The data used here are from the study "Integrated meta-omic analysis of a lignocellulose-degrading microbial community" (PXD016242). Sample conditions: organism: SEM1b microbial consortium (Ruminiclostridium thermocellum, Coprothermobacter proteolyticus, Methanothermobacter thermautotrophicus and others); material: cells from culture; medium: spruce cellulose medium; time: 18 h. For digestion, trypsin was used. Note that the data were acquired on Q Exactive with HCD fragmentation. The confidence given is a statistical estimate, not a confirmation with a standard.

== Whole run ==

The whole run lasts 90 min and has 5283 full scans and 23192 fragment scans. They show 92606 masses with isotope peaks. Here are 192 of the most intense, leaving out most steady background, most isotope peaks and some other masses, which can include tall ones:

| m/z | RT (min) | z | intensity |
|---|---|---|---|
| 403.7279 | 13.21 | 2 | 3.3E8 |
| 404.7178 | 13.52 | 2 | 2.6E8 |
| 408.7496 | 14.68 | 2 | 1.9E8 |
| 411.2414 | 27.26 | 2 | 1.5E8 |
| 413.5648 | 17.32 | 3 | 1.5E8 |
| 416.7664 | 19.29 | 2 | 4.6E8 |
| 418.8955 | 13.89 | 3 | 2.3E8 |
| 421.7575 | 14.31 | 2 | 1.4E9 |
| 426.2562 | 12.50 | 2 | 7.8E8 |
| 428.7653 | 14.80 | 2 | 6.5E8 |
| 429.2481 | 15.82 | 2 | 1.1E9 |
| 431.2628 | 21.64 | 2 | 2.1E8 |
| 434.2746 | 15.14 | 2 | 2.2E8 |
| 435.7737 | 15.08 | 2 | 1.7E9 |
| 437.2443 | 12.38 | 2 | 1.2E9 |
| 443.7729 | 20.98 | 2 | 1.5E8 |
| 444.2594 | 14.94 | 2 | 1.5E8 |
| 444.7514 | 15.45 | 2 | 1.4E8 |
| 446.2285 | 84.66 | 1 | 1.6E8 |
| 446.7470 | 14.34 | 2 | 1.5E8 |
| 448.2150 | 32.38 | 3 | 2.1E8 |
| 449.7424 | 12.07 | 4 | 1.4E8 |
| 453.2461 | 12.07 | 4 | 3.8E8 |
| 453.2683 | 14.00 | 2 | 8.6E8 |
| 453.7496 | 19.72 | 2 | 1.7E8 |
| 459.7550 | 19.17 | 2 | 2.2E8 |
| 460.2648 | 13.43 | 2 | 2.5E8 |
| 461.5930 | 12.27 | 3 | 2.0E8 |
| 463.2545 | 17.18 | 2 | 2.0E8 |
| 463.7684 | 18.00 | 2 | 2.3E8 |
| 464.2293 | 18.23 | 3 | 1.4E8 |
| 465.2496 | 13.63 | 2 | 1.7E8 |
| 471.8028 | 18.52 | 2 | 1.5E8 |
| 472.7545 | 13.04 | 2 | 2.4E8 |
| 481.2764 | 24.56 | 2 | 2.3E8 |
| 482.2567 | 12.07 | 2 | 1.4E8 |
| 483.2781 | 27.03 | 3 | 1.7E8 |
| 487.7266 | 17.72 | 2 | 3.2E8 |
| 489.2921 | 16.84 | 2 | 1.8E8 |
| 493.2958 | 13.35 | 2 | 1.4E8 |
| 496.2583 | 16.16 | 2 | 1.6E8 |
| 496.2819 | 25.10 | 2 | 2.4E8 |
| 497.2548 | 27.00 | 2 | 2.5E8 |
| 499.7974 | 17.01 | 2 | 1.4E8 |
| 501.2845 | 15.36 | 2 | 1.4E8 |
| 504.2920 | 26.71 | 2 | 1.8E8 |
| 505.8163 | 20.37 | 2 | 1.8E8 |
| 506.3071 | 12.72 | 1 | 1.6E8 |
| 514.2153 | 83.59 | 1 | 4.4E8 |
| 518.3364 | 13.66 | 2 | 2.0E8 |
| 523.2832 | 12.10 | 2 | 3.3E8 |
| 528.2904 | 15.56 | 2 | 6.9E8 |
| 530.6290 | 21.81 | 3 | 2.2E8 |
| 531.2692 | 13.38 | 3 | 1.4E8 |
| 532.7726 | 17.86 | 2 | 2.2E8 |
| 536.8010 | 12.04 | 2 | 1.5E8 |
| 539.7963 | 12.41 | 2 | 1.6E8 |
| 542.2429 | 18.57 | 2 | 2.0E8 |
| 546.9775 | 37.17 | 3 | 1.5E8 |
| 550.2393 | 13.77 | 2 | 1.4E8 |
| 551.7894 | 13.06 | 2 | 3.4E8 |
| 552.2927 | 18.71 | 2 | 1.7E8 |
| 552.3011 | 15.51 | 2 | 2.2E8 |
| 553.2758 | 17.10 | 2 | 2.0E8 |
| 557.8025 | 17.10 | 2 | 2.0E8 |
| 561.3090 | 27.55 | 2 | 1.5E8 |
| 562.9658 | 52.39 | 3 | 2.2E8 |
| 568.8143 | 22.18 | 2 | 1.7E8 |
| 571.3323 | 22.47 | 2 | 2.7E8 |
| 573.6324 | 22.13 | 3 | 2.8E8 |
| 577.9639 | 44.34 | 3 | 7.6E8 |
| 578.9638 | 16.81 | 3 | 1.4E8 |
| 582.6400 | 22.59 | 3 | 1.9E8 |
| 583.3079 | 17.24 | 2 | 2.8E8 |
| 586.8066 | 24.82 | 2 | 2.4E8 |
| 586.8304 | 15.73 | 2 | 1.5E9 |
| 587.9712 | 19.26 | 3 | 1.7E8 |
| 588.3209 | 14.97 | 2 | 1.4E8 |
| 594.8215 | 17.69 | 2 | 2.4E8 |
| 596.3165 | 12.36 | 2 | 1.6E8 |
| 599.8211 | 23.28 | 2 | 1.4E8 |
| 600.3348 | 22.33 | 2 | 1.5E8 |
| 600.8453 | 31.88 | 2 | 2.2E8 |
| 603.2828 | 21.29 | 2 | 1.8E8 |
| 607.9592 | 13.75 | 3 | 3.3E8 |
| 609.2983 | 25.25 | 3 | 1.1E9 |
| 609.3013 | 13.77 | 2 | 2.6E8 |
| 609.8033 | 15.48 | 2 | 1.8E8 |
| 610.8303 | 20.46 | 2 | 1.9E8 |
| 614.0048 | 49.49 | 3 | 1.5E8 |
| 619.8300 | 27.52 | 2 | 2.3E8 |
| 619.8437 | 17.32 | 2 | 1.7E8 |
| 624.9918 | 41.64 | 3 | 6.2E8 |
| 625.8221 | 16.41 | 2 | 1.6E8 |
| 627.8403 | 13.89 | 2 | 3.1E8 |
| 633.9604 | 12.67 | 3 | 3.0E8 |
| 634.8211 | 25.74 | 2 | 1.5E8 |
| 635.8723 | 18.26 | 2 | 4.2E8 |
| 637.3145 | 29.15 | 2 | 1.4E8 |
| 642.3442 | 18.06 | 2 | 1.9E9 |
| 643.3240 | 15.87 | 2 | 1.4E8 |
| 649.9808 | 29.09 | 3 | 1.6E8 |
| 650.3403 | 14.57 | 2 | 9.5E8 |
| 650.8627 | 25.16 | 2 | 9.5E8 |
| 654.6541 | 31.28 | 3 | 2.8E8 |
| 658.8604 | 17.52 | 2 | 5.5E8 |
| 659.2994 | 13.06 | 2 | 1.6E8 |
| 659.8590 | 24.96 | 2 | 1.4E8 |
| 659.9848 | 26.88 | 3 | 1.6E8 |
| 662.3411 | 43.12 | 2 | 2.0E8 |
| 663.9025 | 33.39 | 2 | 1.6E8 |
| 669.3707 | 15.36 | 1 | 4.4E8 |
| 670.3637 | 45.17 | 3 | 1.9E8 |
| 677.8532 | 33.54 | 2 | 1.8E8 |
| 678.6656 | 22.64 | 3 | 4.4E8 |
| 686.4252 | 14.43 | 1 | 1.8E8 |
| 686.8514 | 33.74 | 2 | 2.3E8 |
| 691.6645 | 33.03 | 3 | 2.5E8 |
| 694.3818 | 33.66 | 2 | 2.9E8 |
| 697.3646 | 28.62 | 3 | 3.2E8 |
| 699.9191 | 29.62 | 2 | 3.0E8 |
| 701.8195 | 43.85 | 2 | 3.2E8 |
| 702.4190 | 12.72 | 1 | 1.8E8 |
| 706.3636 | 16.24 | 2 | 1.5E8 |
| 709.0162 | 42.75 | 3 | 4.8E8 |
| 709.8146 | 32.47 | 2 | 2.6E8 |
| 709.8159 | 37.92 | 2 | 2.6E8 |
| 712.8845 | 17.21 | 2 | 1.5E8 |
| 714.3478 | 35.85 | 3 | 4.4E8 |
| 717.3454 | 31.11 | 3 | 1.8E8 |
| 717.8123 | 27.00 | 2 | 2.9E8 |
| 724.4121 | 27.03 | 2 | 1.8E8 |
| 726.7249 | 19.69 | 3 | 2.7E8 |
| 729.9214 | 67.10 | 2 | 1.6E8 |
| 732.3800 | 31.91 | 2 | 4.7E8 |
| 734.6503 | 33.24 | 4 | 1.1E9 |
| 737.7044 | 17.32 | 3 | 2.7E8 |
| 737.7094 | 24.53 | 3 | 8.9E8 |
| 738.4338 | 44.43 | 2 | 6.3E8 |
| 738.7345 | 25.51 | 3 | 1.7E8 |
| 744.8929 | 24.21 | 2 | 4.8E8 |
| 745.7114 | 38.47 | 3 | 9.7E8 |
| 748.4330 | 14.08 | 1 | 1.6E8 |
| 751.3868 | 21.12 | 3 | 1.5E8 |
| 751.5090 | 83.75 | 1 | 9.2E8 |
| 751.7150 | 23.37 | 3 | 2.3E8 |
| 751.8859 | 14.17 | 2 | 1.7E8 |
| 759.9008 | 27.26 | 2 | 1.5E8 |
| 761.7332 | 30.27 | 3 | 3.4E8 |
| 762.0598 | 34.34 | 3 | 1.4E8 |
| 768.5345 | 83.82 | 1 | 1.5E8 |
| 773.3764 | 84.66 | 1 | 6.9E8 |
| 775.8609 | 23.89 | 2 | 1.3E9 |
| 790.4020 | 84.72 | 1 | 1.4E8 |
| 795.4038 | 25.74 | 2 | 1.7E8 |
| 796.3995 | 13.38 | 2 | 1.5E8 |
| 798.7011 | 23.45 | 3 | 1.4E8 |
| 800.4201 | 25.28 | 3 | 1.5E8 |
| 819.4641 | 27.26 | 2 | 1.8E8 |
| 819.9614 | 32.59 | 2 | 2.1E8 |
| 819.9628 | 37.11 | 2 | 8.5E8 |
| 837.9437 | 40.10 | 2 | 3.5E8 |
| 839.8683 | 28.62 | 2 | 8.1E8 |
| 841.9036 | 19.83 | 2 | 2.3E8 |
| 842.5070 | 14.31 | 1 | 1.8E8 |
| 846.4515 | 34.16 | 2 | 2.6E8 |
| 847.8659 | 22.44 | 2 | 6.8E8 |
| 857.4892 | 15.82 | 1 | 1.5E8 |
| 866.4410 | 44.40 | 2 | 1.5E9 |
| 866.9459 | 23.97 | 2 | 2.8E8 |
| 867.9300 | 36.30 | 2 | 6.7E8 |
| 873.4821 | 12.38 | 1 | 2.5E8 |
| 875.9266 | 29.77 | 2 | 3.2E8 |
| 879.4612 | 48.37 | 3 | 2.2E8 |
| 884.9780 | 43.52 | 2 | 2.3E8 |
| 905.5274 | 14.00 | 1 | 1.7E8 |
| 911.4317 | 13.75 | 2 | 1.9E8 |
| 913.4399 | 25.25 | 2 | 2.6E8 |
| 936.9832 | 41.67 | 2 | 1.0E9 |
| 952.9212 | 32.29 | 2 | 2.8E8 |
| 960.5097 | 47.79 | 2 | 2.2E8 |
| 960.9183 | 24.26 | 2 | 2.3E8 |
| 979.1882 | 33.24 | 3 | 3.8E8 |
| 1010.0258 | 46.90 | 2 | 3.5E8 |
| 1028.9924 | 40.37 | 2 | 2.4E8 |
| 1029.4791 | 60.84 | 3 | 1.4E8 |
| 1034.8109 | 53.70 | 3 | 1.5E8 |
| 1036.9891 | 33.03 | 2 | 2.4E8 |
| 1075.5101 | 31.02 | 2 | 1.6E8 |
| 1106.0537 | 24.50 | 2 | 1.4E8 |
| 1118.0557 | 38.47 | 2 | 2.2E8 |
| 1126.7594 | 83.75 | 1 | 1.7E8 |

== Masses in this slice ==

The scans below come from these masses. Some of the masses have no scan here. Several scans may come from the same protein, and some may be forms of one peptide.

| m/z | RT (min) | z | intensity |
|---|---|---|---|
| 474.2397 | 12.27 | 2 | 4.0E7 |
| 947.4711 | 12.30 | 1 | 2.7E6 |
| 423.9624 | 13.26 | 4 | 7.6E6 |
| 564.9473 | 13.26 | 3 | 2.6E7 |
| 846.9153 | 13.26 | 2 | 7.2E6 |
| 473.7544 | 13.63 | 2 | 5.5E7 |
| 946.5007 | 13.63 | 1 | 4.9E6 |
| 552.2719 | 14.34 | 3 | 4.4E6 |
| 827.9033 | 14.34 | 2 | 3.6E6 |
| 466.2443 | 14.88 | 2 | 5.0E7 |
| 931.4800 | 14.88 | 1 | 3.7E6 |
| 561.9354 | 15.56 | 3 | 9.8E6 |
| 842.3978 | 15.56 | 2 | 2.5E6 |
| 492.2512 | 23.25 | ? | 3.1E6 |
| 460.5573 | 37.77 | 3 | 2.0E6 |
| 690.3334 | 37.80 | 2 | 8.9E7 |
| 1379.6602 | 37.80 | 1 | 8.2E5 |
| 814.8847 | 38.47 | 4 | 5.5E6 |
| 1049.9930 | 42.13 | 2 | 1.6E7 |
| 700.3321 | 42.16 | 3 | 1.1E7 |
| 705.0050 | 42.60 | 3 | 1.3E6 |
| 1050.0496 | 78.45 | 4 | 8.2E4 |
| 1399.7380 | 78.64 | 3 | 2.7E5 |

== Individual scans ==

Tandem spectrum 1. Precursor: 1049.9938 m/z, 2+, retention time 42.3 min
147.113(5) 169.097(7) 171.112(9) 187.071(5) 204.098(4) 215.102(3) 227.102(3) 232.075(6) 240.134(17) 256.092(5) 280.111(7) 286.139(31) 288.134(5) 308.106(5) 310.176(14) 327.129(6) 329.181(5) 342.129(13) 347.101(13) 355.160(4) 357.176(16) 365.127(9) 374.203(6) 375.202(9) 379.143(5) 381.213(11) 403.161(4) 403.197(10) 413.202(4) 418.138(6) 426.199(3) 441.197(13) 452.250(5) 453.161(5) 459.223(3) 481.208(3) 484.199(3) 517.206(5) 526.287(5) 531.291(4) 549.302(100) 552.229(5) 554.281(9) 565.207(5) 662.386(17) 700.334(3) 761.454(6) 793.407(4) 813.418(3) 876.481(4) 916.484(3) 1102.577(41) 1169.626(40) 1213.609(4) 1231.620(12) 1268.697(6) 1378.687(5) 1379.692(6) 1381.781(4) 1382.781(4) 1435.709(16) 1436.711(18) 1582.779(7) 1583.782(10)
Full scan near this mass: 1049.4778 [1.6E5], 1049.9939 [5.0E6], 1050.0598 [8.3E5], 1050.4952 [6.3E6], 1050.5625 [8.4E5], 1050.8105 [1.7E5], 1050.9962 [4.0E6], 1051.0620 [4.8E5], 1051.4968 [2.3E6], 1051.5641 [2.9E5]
Candidate: AVDAC(+57.02)FGFEPEDVLPAAYK
Probability: 99%
Source protein: F420-non-reducing hydrogenase subunit A (mvhA, Q50783, Methanothermobacter thermautotrophicus)
Explained peaks: [(549.302, "y5"), (1102.577, "y10"), (286.139, "b3"), (1436.711, "y13 isotope"), (662.386, "y6"), (240.134, "PAA internal"), (1435.709, "y13"), (357.176, "b4"), (310.176, "y2"), (342.129, "PED internal"), (347.101, "DAC(+57.02) internal"), (441.197, "PEDV internal"), (1231.620, "y11"), (381.213, "y3"), (403.197, "PAAY internal"), (1583.782, "y14 isotope"), (554.281, "PEDVL internal"), (171.112, "b2"), (365.127, "C(+57.02)FG internal"), (1582.779, "y14"), (280.111, "C(+57.02)F-CO internal"), (169.097, "PA internal"), (232.075, "AC(+57.02) internal"), (761.454, "y7"), (1379.692, "y12 isotope"), (329.181, "a4"), (517.206, "b5"), (147.113, "y1"), (1378.687, "y12"), (379.143, "AC(+57.02)F internal"), (308.106, "C(+57.02)F internal"), (452.250, "y4"), (187.071, "DA internal"), (876.481, "y8"), (1213.609, "y11-H2O"), (227.102, "EP internal"), (215.102, "VD internal"), (481.208, "FGFE internal")]
Likely interfering peptide: TVAAM(+15.99)DLLVPGVGEIIGGSQR (2+, m/z 1050.06): y9 916.484, y12 1169.626, y13 1268.697, y14 1381.781

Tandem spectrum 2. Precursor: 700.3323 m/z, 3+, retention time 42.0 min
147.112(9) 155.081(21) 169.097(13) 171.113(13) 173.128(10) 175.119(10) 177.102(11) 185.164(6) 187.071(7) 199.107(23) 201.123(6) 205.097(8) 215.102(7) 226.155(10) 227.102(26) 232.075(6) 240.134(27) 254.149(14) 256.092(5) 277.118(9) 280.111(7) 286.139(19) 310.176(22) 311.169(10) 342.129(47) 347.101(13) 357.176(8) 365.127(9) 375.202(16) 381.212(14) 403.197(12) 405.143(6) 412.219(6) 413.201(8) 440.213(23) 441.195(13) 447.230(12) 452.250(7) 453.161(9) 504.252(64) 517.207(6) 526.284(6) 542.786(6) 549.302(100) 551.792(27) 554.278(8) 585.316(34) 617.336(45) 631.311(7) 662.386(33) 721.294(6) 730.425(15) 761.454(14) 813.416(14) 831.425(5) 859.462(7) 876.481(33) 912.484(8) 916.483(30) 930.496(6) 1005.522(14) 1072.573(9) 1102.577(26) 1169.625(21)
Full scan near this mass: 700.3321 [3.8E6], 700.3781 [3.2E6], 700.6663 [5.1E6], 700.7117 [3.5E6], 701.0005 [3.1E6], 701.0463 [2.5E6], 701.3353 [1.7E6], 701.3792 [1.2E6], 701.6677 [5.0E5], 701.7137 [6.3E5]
The same neutral mass as scan 1, in a different charge state and at about the same time. The peaks in common include that scan's y2, y3, y4, y5, y6, y7, y8 and y10.
Candidate: AVDAC(+57.02)FGFEPEDVLPAAYK
Probability: 99%
Source protein: F420-non-reducing hydrogenase subunit A (mvhA, Q50783, Methanothermobacter thermautotrophicus)
Explained peaks: [(549.302, "y5"), (342.129, "PED internal"), (662.386, "y6"), (876.481, "y8"), (551.792, "y10^2"), (240.134, "PAA internal"), (1102.577, "y10"), (310.176, "y2"), (286.139, "b3"), (1005.522, "y9"), (381.212, "y3"), (761.454, "y7"), (441.195, "PEDV internal"), (347.101, "DAC(+57.02) internal"), (171.113, "b2"), (403.197, "PAAY internal"), (365.127, "C(+57.02)FG internal"), (147.112, "y1"), (357.176, "b4"), (554.278, "PEDVL internal"), (859.462, "y8-NH3"), (452.250, "y4"), (542.786, "y10-H2O^2"), (517.207, "b5"), (721.294, "b7")]
Likely interfering peptide: TVAAM(+15.99)DLLVPGVGEIIGGSQR (3+, m/z 700.38): y1 175.119, b2 201.123, y4 447.230, y5 504.252, y6 617.336, b8 831.425, y9 916.483, b9 930.496, y11 1072.573, y12 1169.625

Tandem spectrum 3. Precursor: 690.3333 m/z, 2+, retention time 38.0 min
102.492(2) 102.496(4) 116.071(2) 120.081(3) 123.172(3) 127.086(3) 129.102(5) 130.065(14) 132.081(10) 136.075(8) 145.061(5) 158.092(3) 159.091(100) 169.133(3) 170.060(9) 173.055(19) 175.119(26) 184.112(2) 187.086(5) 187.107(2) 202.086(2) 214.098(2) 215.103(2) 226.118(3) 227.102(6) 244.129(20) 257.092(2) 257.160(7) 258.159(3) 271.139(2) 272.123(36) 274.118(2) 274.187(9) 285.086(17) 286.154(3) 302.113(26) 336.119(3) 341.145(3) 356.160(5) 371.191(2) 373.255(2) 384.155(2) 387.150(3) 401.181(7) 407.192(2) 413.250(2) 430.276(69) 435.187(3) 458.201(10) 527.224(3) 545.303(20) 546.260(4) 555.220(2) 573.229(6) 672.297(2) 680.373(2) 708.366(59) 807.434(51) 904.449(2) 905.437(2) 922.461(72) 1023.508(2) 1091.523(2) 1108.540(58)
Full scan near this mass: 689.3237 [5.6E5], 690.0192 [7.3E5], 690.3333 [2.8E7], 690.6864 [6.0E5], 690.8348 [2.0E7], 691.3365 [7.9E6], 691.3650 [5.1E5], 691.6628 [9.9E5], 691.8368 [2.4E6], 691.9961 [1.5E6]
Candidate: DGVWDVYDGVVR
Probability: 99%
Source protein: a variant or close relative of F420-non-reducing hydrogenase subunit A (mvhA, Q50783, Methanothermobacter thermautotrophicus)
Explained peaks: [(159.091, "immonium W"), (922.461, "y8"), (430.276, "y4"), (708.366, "y6"), (1108.540, "y9"), (807.434, "y7"), (272.123, "b3"), (302.113, "WD internal"), (175.119, "y1"), (244.129, "a3"), (545.303, "y5"), (173.055, "b2"), (458.201, "b4"), (274.187, "y2"), (136.075, "immonium Y"), (401.181, "VWD internal"), (257.160, "y2-NH3"), (573.229, "b5"), (145.061, "a2"), (546.260, "y9-NH3^2"), (286.154, "VW internal"), (258.159, "VW-CO internal"), (435.187, "VYDG internal"), (336.119, "YDG internal"), (158.092, "y1-NH3"), (215.103, "DV internal"), (555.220, "b5-H2O"), (672.297, "b6"), (371.191, "DGVV internal"), (413.250, "y4-NH3"), (904.449, "y8-H2O"), (274.118, "WD-CO internal"), (905.437, "y8-NH3"), (187.107, "DV-CO internal"), (373.255, "y3")]

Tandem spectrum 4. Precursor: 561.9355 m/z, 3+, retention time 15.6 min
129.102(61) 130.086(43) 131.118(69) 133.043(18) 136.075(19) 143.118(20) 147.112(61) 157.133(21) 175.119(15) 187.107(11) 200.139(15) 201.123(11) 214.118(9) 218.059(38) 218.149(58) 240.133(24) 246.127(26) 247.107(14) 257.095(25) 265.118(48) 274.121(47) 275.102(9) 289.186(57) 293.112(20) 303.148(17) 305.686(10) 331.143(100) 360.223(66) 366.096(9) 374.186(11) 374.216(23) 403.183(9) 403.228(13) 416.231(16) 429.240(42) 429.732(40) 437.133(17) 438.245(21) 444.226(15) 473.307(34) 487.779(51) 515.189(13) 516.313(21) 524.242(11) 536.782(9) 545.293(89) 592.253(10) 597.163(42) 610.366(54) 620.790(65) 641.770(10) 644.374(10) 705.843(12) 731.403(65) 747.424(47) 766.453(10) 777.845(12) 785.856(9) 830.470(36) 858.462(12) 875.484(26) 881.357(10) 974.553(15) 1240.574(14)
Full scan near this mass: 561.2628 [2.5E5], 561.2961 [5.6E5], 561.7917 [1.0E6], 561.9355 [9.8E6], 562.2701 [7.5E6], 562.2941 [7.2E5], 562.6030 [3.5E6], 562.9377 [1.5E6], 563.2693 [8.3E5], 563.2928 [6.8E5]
Candidate: IC(+57.02)GIC(+47.98)DVQHHLAAAK
Probability: 90%
Source protein: F420-non-reducing hydrogenase subunit A (mvhA, Q50783, Methanothermobacter thermautotrophicus)
Explained peaks: [(331.143, "b3"), (545.293, "y10^2"), (360.223, "y4"), (620.790, "y11^2"), (147.112, "y1"), (129.102, "y1-H2O"), (218.149, "y2"), (289.186, "y3"), (610.366, "y6"), (487.779, "y9^2"), (747.424, "y7"), (274.121, "b2"), (130.086, "y1-NH3"), (429.732, "y8-NH3^2"), (218.059, "C(+57.02)G internal"), (473.307, "y5"), (246.127, "a2"), (875.484, "y8"), (374.216, "y7^2"), (438.245, "y8^2"), (133.043, "immonium C(cam)"), (303.148, "a3"), (437.133, "GIC(+47.98)D internal"), (416.231, "a4"), (200.139, "y2-H2O"), (444.226, "b4"), (974.553, "y9"), (1240.574, "y11"), (705.843, "y13^2"), (858.462, "y8-NH3"), (524.242, "y14^3"), (201.123, "y2-NH3"), (305.686, "y6^2"), (214.118, "AAA internal"), (785.856, "y14^2"), (366.096, "C(+47.98)DV internal"), (536.782, "y10-NH3^2"), (403.183, "QHH internal")]

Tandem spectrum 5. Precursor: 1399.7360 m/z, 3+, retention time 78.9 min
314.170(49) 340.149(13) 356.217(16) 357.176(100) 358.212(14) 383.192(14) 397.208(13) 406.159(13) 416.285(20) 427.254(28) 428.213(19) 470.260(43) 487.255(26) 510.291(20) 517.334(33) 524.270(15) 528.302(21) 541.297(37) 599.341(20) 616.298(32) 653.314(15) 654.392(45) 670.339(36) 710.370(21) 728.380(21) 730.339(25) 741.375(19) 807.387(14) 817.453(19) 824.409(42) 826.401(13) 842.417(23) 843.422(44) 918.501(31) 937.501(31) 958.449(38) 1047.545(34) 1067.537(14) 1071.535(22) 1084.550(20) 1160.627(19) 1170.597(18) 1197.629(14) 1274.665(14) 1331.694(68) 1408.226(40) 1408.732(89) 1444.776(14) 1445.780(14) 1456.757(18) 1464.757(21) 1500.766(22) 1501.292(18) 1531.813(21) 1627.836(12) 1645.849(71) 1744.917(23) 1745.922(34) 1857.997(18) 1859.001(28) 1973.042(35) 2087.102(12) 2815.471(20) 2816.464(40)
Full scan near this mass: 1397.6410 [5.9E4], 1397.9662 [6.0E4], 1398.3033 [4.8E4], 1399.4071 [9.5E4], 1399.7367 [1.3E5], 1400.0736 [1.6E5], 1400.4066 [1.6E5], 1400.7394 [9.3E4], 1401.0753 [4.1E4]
Candidate: NIELAEATLELAIPIFEENIDLVNSLGNIETYHTGLVK via the M+1 peak
Probability: 50%
Runners-up: NIELAEATLELAIPIFEEN(+0.98)IDLVNSLGNIETYHTGLVK (prob. 25%); something unlisted (prob. 25%)
A deamidated peptide is hard to tell from a heavier isotope of the unmodified one.
Source protein: a variant or close relative of F420-non-reducing hydrogenase subunit A (mvhA, Q50783, Methanothermobacter thermautotrophicus), if the peptide is right
Explained peaks (best match): [(357.176, "b3"), (1408.732, "y25^2 isotope"), (1645.849, "y15"), (1331.694, "y12"), (314.170, "ELA internal"), (654.392, "y6"), (843.422, "b8 isotope"), (470.260, "b4"), (824.409, "b8-H2O"), (1408.226, "y25^2"), (541.297, "b5"), (670.339, "b6"), (1973.042, "y18"), (1745.922, "y16 isotope"), (1047.545, "y9"), (517.334, "y5"), (616.298, "PIFEE internal"), (918.501, "y8"), (937.501, "b9-H2O"), (427.254, "IELA internal"), (1859.001, "y17 isotope"), (487.255, "PIFE internal"), (730.339, "PIFEEN internal"), (1744.917, "y16"), (842.417, "b8"), (1464.757, "y26^2"), (1531.813, "y14"), (1084.550, "b10"), (416.285, "y4"), (1160.627, "y10"), (741.375, "b7"), (817.453, "y7"), (1857.997, "y17"), (356.217, "IEL internal"), (653.314, "b6-NH3"), (524.270, "y9^2"), (358.212, "PIF internal"), (1197.629, "b11"), (1445.780, "y13 isotope"), (1444.776, "y13"), (1274.665, "y11"), (406.159, "FEE internal"), (340.149, "b3-NH3"), (1627.836, "y15-H2O")]

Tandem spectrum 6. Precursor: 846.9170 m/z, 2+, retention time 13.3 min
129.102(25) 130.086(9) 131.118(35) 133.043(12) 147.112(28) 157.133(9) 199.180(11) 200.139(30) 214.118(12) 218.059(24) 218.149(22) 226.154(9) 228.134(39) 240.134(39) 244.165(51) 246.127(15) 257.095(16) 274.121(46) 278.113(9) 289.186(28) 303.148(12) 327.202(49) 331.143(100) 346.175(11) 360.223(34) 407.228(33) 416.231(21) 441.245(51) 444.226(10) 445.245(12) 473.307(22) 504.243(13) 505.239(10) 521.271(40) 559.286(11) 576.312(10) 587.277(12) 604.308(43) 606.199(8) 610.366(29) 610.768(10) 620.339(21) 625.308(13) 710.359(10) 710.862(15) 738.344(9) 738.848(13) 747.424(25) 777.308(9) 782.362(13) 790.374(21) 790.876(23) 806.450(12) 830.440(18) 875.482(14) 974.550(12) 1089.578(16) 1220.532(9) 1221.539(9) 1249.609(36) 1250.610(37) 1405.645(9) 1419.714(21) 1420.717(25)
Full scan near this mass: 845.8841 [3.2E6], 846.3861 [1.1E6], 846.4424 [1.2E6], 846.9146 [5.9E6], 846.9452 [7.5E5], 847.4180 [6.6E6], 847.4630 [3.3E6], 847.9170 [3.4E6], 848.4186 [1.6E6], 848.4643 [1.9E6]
Compared with scan 4, the neutral mass is about 9.03 Da heavier. Shared peaks include that scan's y2, y3, y4, y5, y6, y7, y8 and y9. Moved by the same mass, divided by the ion's charge: scan 4's y11 to 1249.609, y11^2 to 625.308, y13^2 to 710.359, y14^2 to 790.374.
Candidate: IC(+57.02)GIC(+57.02)DVQHHLAAAK
Probability: 99%
Source protein: F420-non-reducing hydrogenase subunit A (mvhA, Q50783, Methanothermobacter thermautotrophicus)
Explained peaks: [(331.143, "b3"), (327.202, "LAAA internal"), (274.121, "b2"), (1250.610, "y11 isotope"), (1249.609, "y11"), (360.223, "y4"), (200.139, "y2-H2O"), (610.366, "y6"), (289.186, "y3"), (147.112, "y1"), (129.102, "y1-H2O"), (1420.717, "y13 isotope"), (747.424, "y7"), (790.876, "y14^2 isotope"), (218.149, "y2"), (473.307, "y5"), (1419.714, "y13"), (790.374, "y14^2"), (416.231, "a4"), (1089.578, "y10"), (246.127, "a2"), (710.862, "y13^2 isotope"), (875.482, "y8"), (625.308, "y11^2"), (738.848, "b13^2 isotope"), (974.550, "y9"), (214.118, "AAA internal"), (303.148, "a3"), (133.043, "immonium C(cam)"), (444.226, "b4"), (610.768, "b10^2"), (710.359, "y13^2"), (130.086, "y1-NH3"), (738.344, "b13^2"), (1221.539, "b10 isotope"), (1220.532, "b10")]

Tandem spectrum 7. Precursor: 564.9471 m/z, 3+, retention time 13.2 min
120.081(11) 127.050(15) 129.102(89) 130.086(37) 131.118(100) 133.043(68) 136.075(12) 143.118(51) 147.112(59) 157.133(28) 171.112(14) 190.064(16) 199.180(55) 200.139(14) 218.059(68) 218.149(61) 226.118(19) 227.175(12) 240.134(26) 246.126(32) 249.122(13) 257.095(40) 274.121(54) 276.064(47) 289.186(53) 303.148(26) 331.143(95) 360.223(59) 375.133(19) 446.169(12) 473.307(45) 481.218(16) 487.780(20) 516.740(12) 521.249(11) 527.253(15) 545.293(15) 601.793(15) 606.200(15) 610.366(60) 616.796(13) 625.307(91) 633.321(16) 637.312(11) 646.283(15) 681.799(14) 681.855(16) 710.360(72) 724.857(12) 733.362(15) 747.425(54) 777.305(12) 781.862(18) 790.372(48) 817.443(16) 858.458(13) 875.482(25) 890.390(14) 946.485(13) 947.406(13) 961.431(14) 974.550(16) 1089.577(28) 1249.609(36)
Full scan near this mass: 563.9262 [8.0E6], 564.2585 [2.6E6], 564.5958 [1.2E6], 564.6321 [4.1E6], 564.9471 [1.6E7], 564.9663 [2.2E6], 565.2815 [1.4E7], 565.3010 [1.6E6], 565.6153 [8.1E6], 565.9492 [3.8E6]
Same neutral mass as scan 6, in a different charge state and at about the same time. Shared peaks include that scan's y7, y8, y9, y10, y11, y11^2, y13^2 and y14^2.
Candidate: IC(+57.02)GIC(+57.02)DVQHHLAAAK
Probability: 99%
Source protein: F420-non-reducing hydrogenase subunit A (mvhA, Q50783, Methanothermobacter thermautotrophicus)
Explained peaks: [(331.143, "b3"), (625.307, "y11^2"), (129.102, "y1-H2O"), (710.360, "y13^2"), (218.059, "C(+57.02)G internal"), (133.043, "immonium C(cam)"), (218.149, "y2"), (610.366, "y6"), (147.112, "y1"), (360.223, "y4"), (747.425, "y7"), (274.121, "b2"), (289.186, "y3"), (143.118, "GI-CO internal"), (790.372, "y14^2"), (276.064, "C(+57.02)D internal"), (473.307, "y5"), (130.086, "y1-NH3"), (1249.609, "y11"), (246.126, "a2"), (1089.577, "y10"), (303.148, "a3"), (875.482, "y8"), (487.780, "y9^2"), (375.133, "C(+57.02)DV internal"), (781.862, "y14-NH3^2"), (974.550, "y9"), (190.064, "C(+57.02)G-CO internal"), (681.855, "y12^2"), (527.253, "y14^3"), (545.293, "y10^2"), (200.139, "y2-H2O"), (171.112, "GI internal"), (858.458, "y8-NH3"), (616.796, "y11-NH3^2"), (446.169, "GIC(+57.02)D internal")]

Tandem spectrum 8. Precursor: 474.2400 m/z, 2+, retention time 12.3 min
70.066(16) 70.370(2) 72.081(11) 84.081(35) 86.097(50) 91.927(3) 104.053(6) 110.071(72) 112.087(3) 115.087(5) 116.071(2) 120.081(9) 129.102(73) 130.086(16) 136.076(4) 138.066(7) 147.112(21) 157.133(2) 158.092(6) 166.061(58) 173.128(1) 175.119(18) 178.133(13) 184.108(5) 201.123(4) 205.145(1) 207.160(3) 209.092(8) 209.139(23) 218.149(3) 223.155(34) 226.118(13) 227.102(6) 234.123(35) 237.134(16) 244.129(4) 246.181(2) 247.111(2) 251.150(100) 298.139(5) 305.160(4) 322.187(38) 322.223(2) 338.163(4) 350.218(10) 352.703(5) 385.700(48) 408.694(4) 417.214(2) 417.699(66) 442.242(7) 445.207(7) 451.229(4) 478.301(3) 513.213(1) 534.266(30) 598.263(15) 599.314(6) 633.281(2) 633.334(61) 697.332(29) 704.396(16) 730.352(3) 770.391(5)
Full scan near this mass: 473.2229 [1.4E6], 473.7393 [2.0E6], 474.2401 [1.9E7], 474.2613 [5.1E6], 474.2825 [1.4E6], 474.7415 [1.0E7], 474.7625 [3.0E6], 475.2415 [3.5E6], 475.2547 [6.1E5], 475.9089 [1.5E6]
Candidate: LHVM(+15.99)EFR
Probability: 99%
Source protein: F420-non-reducing hydrogenase subunit A (mvhA, Q50783, Methanothermobacter thermautotrophicus)
Explained peaks: [(251.150, "b2"), (110.071, "immonium H"), (417.699, "y6^2"), (633.334, "y5-CH4SO"), (86.097, "immonium L/I"), (385.700, "y6-CH4SO^2"), (322.187, "y2"), (223.155, "a2"), (534.266, "y4-CH4SO"), (697.332, "y5"), (209.139, "HV-CO internal"), (175.119, "y1"), (237.134, "HV internal"), (598.263, "y4"), (72.081, "immonium V"), (350.218, "b3"), (120.081, "immonium F"), (442.242, "precursor-CH4SO^2"), (158.092, "y1-NH3"), (104.053, "immonium M"), (770.391, "y6-CH4SO"), (451.229, "y3"), (305.160, "y2-NH3"), (408.694, "y6-H2O^2"), (112.087, "immonium R-NH3"), (322.223, "a3"), (247.111, "VM(+15.99) internal"), (513.213, "HVM(+15.99)E internal")]

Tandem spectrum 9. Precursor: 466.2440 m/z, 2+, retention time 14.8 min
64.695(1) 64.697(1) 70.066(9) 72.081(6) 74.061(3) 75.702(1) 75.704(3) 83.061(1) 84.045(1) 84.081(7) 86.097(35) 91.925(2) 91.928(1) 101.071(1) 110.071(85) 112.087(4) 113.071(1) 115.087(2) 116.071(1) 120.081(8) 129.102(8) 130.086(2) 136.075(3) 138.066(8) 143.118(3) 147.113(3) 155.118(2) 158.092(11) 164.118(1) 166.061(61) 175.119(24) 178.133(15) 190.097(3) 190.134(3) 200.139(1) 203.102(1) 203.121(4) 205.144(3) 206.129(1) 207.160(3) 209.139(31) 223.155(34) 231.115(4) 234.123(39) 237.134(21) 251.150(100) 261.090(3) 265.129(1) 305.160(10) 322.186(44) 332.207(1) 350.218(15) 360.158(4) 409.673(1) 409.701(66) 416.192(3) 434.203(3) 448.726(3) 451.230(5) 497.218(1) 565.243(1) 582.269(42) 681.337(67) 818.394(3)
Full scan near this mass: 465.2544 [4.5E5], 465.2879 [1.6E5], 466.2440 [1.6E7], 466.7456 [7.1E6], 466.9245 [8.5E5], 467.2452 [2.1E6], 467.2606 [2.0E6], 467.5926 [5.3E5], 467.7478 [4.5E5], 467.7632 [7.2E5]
Compared with scan 8, this peptide measures about 15.99 Da lighter. Recurring here: scan 8's b2, b3, y1, y2 and y3. Shifted by that mass, divided by the ion's charge: that scan's y4 to 582.269, y5 to 681.337, y6^2 to 409.701.
Candidate: LHVMEFR
Probability: 99%
Source protein: F420-non-reducing hydrogenase subunit A (mvhA, Q50783, Methanothermobacter thermautotrophicus)
Explained peaks: [(251.150, "b2"), (110.071, "immonium H"), (681.337, "y5"), (409.701, "y6^2"), (322.186, "y2"), (582.269, "y4"), (86.097, "immonium L/I"), (223.155, "a2"), (209.139, "HV-CO internal"), (175.119, "y1"), (237.134, "HV internal"), (350.218, "b3"), (158.092, "y1-NH3"), (305.160, "y2-NH3"), (120.081, "immonium F"), (72.081, "immonium V"), (451.230, "y3"), (360.158, "VME internal"), (203.121, "VM-CO internal"), (231.115, "VM internal"), (112.087, "immonium R-NH3"), (818.394, "y6"), (261.090, "ME internal"), (434.203, "y3-NH3"), (84.045, "immonium E-H2O"), (332.207, "b3-H2O"), (565.243, "y4-NH3"), (497.218, "HVME internal")]

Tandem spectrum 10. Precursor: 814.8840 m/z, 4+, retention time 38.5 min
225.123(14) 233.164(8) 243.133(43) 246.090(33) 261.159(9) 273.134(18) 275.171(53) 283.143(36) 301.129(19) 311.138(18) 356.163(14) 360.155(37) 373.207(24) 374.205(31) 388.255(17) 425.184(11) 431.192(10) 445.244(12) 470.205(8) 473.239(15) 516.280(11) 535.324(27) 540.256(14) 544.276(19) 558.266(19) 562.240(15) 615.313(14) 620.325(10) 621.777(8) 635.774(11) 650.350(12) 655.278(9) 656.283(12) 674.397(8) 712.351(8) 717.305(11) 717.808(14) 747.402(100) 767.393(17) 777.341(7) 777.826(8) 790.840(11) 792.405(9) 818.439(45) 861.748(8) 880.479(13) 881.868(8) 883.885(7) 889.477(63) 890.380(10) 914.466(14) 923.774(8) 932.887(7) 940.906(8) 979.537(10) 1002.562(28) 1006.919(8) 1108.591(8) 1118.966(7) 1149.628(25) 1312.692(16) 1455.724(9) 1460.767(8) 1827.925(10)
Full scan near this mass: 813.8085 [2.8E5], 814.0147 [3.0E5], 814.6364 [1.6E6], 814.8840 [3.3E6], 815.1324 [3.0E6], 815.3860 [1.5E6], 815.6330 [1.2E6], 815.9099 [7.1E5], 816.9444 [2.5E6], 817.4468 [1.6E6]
Candidate: EIMNWGSYM(+15.99)HSHGLHFYFLAAPDFIAGK via the M+1 peak
Probability: 80%
Runners-up: something unlisted (prob. 20%)
Source protein: F420-non-reducing hydrogenase subunit A (mvhA, Q50783, Methanothermobacter thermautotrophicus), if the peptide is right
Explained peaks: [(747.402, "y7"), (889.477, "y9"), (275.171, "y3"), (818.439, "y8"), (243.133, "b2"), (360.155, "PDF internal"), (283.143, "FY-CO internal"), (246.090, "MN internal"), (374.205, "y7^2"), (1002.562, "y10"), (535.324, "y5"), (1149.628, "y11"), (301.129, "NW internal"), (544.276, "PDFIA internal"), (311.138, "FY internal"), (273.134, "NW-CO internal"), (388.255, "y4"), (1312.692, "y12"), (473.239, "PDFI internal"), (356.163, "b3-H2O"), (225.123, "b2-H2O"), (650.350, "y6"), (445.244, "y9^2"), (656.283, "b5-H2O"), (431.192, "APDF internal"), (261.159, "FL internal"), (233.164, "FL-CO internal"), (470.205, "b4-H2O"), (1118.966, "b18-NH3^2")]

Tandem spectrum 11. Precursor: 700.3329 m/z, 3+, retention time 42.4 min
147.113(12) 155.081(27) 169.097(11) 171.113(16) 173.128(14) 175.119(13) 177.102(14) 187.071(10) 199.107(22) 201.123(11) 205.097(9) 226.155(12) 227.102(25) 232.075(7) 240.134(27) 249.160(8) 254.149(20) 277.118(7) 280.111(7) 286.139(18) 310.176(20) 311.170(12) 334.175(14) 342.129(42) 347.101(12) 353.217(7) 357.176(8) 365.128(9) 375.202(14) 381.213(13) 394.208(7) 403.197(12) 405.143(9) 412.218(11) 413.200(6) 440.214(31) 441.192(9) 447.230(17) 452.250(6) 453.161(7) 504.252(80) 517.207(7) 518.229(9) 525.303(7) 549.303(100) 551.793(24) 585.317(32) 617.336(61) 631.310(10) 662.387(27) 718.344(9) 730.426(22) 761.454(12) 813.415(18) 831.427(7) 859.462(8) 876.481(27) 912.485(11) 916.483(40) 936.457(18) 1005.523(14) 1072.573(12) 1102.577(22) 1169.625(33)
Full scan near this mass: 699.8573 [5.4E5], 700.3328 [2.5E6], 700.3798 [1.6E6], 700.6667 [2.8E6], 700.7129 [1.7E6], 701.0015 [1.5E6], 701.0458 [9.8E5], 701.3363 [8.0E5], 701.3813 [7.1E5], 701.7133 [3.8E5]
The same precursor as scan 2 and at about the same time. Recurring here: that scan's y4, y5, y6, y7, y8, y9, y10 and y10^2.
Candidate: AVDAC(+57.02)FGFEPEDVLPAAYK
Probability: 99%
Source protein: F420-non-reducing hydrogenase subunit A (mvhA, Q50783, Methanothermobacter thermautotrophicus)
Explained peaks: [(549.303, "y5"), (342.129, "PED internal"), (662.387, "y6"), (876.481, "y8"), (240.134, "PAA internal"), (551.793, "y10^2"), (1102.577, "y10"), (310.176, "y2"), (286.139, "b3"), (171.113, "b2"), (1005.523, "y9"), (381.213, "y3"), (147.113, "y1"), (403.197, "PAAY internal"), (347.101, "DAC(+57.02) internal"), (761.454, "y7"), (365.128, "C(+57.02)FG internal"), (859.462, "y8-NH3"), (357.176, "b4"), (517.207, "b5"), (353.217, "LPAA internal"), (452.250, "y4")]
Likely interfering peptide: TVAAM(+15.99)DLLVPGVGEIIGGSQR (3+, m/z 700.38): y1 175.119, b2 201.123, y4 447.230, y5 504.252, y6 617.336, b7 718.344, b8 831.427, y9 916.483, y11 1072.573, y12 1169.625

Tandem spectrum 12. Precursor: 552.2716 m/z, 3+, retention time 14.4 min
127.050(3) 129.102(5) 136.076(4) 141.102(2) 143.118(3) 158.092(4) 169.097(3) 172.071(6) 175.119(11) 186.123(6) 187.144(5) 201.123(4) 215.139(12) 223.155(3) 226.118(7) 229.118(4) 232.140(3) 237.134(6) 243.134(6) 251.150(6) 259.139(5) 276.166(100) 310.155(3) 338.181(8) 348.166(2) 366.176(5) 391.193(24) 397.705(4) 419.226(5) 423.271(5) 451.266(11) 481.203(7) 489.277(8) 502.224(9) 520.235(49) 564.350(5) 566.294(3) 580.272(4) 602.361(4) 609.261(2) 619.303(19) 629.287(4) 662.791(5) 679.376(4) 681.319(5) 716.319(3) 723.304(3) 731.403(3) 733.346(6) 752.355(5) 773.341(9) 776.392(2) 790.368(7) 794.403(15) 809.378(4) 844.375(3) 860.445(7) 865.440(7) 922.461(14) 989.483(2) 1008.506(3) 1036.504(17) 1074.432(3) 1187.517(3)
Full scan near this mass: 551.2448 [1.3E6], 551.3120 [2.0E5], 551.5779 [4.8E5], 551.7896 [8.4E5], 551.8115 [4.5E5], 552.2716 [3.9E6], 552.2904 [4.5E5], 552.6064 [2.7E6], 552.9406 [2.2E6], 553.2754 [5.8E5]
Candidate: ITVHLDDAGNVEDTR
Probability: 99%
Source protein: F420-non-reducing hydrogenase subunit A (mvhA, Q50783, Methanothermobacter thermautotrophicus)
Explained peaks: [(276.166, "y2"), (520.235, "y4"), (391.193, "y3"), (619.303, "y5"), (1036.504, "b10"), (794.403, "b7"), (922.461, "b9"), (215.139, "b2"), (451.266, "b4"), (175.119, "y1"), (773.341, "y7-NH3"), (502.224, "y4-H2O"), (338.181, "TVH internal"), (865.440, "b8"), (481.203, "HLDD internal"), (790.368, "y7"), (172.071, "GN internal"), (733.346, "y6"), (251.150, "HL internal"), (237.134, "VH internal"), (564.350, "b5"), (187.144, "a2"), (681.319, "b13-H2O^2"), (366.176, "HLD internal"), (259.139, "y2-NH3"), (662.791, "y12-NH3^2"), (423.271, "a4"), (397.705, "b7^2"), (679.376, "b6"), (201.123, "TV internal"), (158.092, "y1-NH3"), (229.118, "LD internal"), (1187.517, "y11-NH3"), (223.155, "HL-CO internal"), (716.319, "y6-NH3"), (1074.432, "y10-NH3"), (1008.506, "a10"), (310.155, "y5^2"), (844.375, "y8-NH3"), (776.392, "b7-H2O")]

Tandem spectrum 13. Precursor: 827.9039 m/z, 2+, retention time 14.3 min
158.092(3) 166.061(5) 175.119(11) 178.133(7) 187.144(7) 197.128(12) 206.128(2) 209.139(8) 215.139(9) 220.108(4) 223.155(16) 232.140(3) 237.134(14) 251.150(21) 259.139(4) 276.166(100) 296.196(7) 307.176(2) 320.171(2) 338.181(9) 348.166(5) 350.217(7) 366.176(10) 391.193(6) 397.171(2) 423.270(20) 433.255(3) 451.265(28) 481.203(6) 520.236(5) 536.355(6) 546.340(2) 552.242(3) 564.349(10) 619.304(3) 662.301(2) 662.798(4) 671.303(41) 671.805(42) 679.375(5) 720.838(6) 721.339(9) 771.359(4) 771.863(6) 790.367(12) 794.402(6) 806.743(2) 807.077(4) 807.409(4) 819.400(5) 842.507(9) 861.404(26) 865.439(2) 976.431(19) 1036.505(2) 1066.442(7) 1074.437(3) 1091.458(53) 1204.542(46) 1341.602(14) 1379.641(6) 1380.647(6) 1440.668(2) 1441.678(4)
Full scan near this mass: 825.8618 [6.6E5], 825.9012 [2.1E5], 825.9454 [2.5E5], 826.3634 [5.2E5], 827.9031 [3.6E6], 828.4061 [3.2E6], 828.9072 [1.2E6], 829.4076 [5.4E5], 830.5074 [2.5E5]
The same neutral mass as scan 12, at another charge and at about the same time. Shared peaks include scan 12's b8, b10, y1, y2, y3, y4, y5 and y7.
Candidate: ITVHLDDAGNVEDTR
Probability: 99%
Source protein: F420-non-reducing hydrogenase subunit A (mvhA, Q50783, Methanothermobacter thermautotrophicus)
Explained peaks: [(276.166, "y2"), (1091.458, "y10"), (1204.542, "y11"), (671.805, "y12^2 isotope"), (671.303, "y12^2"), (451.265, "b4"), (861.404, "y8"), (251.150, "HL internal"), (423.270, "a4"), (976.431, "y9"), (223.155, "HL-CO internal"), (237.134, "VH internal"), (1341.602, "y12"), (790.367, "y7"), (197.128, "b2-H2O"), (175.119, "y1"), (564.349, "b5"), (366.176, "HLD internal"), (721.339, "y13^2 isotope"), (215.139, "b2"), (338.181, "TVH internal"), (209.139, "VH-CO internal"), (296.196, "b3-H2O"), (187.144, "a2"), (350.217, "VHL internal"), (720.838, "y13^2"), (481.203, "HLDD internal"), (771.863, "y14^2 isotope"), (391.193, "y3"), (794.402, "b7"), (1380.647, "b13 isotope"), (536.355, "a5"), (1379.641, "b13"), (520.236, "y4"), (679.375, "b6"), (771.359, "y14^2"), (1441.678, "y13 isotope"), (662.798, "y12-H2O^2 isotope"), (259.139, "y2-NH3"), (619.304, "y5"), (158.092, "y1-NH3"), (1074.437, "y10-NH3"), (433.255, "b4-H2O"), (1036.505, "b10"), (662.301, "y12-H2O^2"), (546.340, "b5-H2O"), (865.439, "b8"), (1440.668, "y13"), (320.171, "TVH-H2O internal")]

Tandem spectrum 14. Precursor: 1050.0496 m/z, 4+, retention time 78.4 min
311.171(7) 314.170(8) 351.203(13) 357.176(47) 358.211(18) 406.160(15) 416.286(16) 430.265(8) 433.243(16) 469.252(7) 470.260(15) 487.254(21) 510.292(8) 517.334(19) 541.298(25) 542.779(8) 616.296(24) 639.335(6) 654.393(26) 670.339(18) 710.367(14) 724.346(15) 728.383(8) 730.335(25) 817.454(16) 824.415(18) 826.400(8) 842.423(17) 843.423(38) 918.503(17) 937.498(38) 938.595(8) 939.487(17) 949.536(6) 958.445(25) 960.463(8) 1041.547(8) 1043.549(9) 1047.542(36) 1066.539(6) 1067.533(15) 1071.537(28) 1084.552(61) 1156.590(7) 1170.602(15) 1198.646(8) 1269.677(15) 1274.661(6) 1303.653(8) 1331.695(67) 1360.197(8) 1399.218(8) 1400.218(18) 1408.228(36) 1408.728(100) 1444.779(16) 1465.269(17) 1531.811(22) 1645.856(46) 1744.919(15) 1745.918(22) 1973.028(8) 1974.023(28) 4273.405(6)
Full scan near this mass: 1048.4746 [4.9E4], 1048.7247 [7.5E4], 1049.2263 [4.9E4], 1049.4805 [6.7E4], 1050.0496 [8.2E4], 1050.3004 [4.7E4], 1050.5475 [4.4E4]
Candidate: NIELAEATLELAIPIFEEN(+0.98)IDLVNSLGNIETYHTGLVK
Probability: 90%
Source protein: a variant or close relative of F420-non-reducing hydrogenase subunit A (mvhA, Q50783, Methanothermobacter thermautotrophicus)
Explained peaks: [(1408.728, "y25^2"), (1331.695, "y12"), (1084.552, "b10"), (357.176, "b3"), (1645.856, "y15"), (937.498, "b9-H2O"), (1047.542, "y9"), (654.393, "y6"), (541.298, "b5"), (616.296, "PIFEE internal"), (1531.811, "y14"), (1745.918, "y16 isotope"), (487.254, "PIFE internal"), (517.334, "y5"), (358.211, "PIF internal"), (1400.218, "y25-NH3^2"), (670.339, "b6"), (824.415, "b8-H2O"), (842.423, "b8"), (939.487, "y25^3"), (918.503, "y8"), (1465.269, "y26^2"), (1444.779, "y13"), (817.454, "y7"), (416.286, "y4"), (470.260, "b4"), (724.346, "b7-NH3"), (1744.919, "y16"), (406.160, "FEE internal"), (1067.533, "b10-NH3"), (1973.028, "y18"), (314.170, "ELA internal"), (1303.653, "y23^2"), (1360.197, "y24^2"), (1156.590, "y21-H2O^2"), (1274.661, "y11"), (1066.539, "b10-H2O")]

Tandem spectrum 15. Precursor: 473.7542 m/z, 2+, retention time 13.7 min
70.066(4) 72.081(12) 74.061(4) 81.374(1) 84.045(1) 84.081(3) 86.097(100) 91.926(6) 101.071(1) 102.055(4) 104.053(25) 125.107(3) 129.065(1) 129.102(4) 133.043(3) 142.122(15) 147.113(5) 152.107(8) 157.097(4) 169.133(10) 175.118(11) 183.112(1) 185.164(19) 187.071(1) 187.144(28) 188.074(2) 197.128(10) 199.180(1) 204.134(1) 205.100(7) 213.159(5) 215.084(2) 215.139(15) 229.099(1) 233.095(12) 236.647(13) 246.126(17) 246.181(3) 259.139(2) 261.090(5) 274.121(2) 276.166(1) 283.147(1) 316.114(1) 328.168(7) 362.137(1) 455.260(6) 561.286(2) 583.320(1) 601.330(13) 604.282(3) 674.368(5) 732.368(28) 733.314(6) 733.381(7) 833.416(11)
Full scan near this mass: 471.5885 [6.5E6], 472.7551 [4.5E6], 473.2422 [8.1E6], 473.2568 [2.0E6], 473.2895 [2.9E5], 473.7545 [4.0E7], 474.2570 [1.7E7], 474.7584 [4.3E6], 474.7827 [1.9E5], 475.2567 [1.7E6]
Candidate: LTMEPVTR
Probability: 99%
Source protein: F420-non-reducing hydrogenase subunit A (mvhA, Q50783, Methanothermobacter thermautotrophicus)
Explained peaks: [(86.097, "immonium L/I"), (187.144, "a2"), (732.368, "y6"), (104.053, "immonium M"), (215.139, "b2"), (601.330, "y5"), (236.647, "y4^2"), (233.095, "TM internal"), (72.081, "immonium V"), (833.416, "y7"), (175.118, "y1"), (197.128, "b2-H2O"), (205.100, "TM-CO internal"), (328.168, "b3-H2O"), (455.260, "y4-NH3"), (261.090, "ME internal"), (74.061, "immonium T"), (70.066, "immonium P"), (102.055, "immonium E"), (259.139, "y2-NH3"), (215.084, "TM-H2O internal"), (583.320, "y5-H2O"), (276.166, "y2"), (84.045, "immonium E-H2O"), (362.137, "TME internal")]

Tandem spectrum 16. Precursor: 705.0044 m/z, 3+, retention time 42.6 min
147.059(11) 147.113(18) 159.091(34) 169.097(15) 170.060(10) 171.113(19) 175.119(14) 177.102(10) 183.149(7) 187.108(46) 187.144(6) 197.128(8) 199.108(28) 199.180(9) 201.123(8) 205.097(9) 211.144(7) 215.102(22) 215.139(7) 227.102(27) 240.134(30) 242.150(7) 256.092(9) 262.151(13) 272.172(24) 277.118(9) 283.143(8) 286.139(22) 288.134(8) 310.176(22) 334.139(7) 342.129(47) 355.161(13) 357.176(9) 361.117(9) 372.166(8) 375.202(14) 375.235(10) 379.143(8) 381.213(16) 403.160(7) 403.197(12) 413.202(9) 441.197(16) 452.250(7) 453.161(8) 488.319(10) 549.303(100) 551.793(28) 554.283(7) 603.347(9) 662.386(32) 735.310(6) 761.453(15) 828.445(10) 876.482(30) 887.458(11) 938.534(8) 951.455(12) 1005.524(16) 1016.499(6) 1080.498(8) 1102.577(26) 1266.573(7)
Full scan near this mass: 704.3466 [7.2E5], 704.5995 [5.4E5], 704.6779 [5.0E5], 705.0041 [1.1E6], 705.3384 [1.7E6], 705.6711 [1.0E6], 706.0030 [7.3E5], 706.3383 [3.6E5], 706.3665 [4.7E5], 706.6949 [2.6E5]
Against scan 11, this peptide measures about 14.01 Da heavier. Shared peaks include that scan's y4, y5, y6, y7, y8, y9, y10 and y10^2.
Candidate: AVDAC(+71.04)FGFEPEDVLPAAYK
Probability: 70%
Runners-up: something unlisted (prob. 30%)
Source protein: F420-non-reducing hydrogenase subunit A (mvhA, Q50783, Methanothermobacter thermautotrophicus), if the peptide is right
Explained peaks: [(549.303, "y5"), (342.129, "PED internal"), (662.386, "y6"), (876.482, "y8"), (240.134, "PAA internal"), (551.793, "y10^2"), (1102.577, "y10"), (310.176, "y2"), (286.139, "b3"), (171.113, "b2"), (147.113, "y1"), (441.197, "PEDV internal"), (381.213, "y3"), (1005.524, "y9"), (761.453, "y7"), (403.197, "PAAY internal"), (357.176, "b4"), (361.117, "DAC(+71.04) internal"), (379.143, "C(+71.04)FG internal"), (554.283, "PEDVL internal"), (452.250, "y4"), (334.139, "GFE internal"), (735.310, "b7")]

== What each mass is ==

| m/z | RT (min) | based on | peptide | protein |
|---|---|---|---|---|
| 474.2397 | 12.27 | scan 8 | LHVM(+15.99)EFR | mvhA |
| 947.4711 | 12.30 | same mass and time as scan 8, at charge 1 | LHVM(+15.99)EFR | mvhA |
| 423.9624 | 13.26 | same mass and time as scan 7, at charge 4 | IC(+57.02)GIC(+57.02)DVQHHLAAAK | mvhA |
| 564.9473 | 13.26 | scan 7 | IC(+57.02)GIC(+57.02)DVQHHLAAAK | mvhA |
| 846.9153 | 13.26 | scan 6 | IC(+57.02)GIC(+57.02)DVQHHLAAAK | mvhA |
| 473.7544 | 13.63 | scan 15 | LTMEPVTR | mvhA |
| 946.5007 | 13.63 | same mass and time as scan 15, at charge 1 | LTMEPVTR | mvhA |
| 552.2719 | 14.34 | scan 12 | ITVHLDDAGNVEDTR | mvhA |
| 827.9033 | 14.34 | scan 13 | ITVHLDDAGNVEDTR | mvhA |
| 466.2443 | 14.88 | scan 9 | LHVMEFR | mvhA |
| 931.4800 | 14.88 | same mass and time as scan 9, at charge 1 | LHVMEFR | mvhA |
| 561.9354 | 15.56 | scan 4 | IC(+57.02)GIC(+47.98)DVQHHLAAAK | mvhA |
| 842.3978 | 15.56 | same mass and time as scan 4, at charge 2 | IC(+57.02)GIC(+47.98)DVQHHLAAAK | mvhA |
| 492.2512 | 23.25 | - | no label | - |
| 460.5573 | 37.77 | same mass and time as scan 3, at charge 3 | DGVWDVYDGVVR | a variant or close relative of mvhA |
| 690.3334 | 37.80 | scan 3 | DGVWDVYDGVVR | a variant or close relative of mvhA |
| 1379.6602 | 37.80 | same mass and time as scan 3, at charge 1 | DGVWDVYDGVVR | a variant or close relative of mvhA |
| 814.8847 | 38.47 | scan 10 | EIMNWGSYM(+15.99)HSHGLHFYFLAAPDFIAGK via the M+1 peak (uncertain) | mvhA, if the peptide is right |
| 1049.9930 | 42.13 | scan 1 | AVDAC(+57.02)FGFEPEDVLPAAYK | mvhA |
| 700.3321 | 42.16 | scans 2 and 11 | AVDAC(+57.02)FGFEPEDVLPAAYK | mvhA |
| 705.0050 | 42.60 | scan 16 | AVDAC(+71.04)FGFEPEDVLPAAYK (uncertain) | mvhA, if the peptide is right |
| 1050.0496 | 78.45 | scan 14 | NIELAEATLELAIPIFEEN(+0.98)IDLVNSLGNIETYHTGLVK | a variant or close relative of mvhA |
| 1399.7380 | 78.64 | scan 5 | NIELAEATLELAIPIFEENIDLVNSLGNIETYHTGLVK via the M+1 peak (uncertain) | a variant or close relative of mvhA, if the peptide is right |

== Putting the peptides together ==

- Scans 1, 2, 3, 4, 6, 7, 8, 9, 11, 12, 13, 14 and 15: 7 peptides of F420-non-reducing hydrogenase subunit A (mvhA, Q50783, Methanothermobacter thermautotrophicus) or of its close relatives. Scans 5, 10 and 16 may belong here too.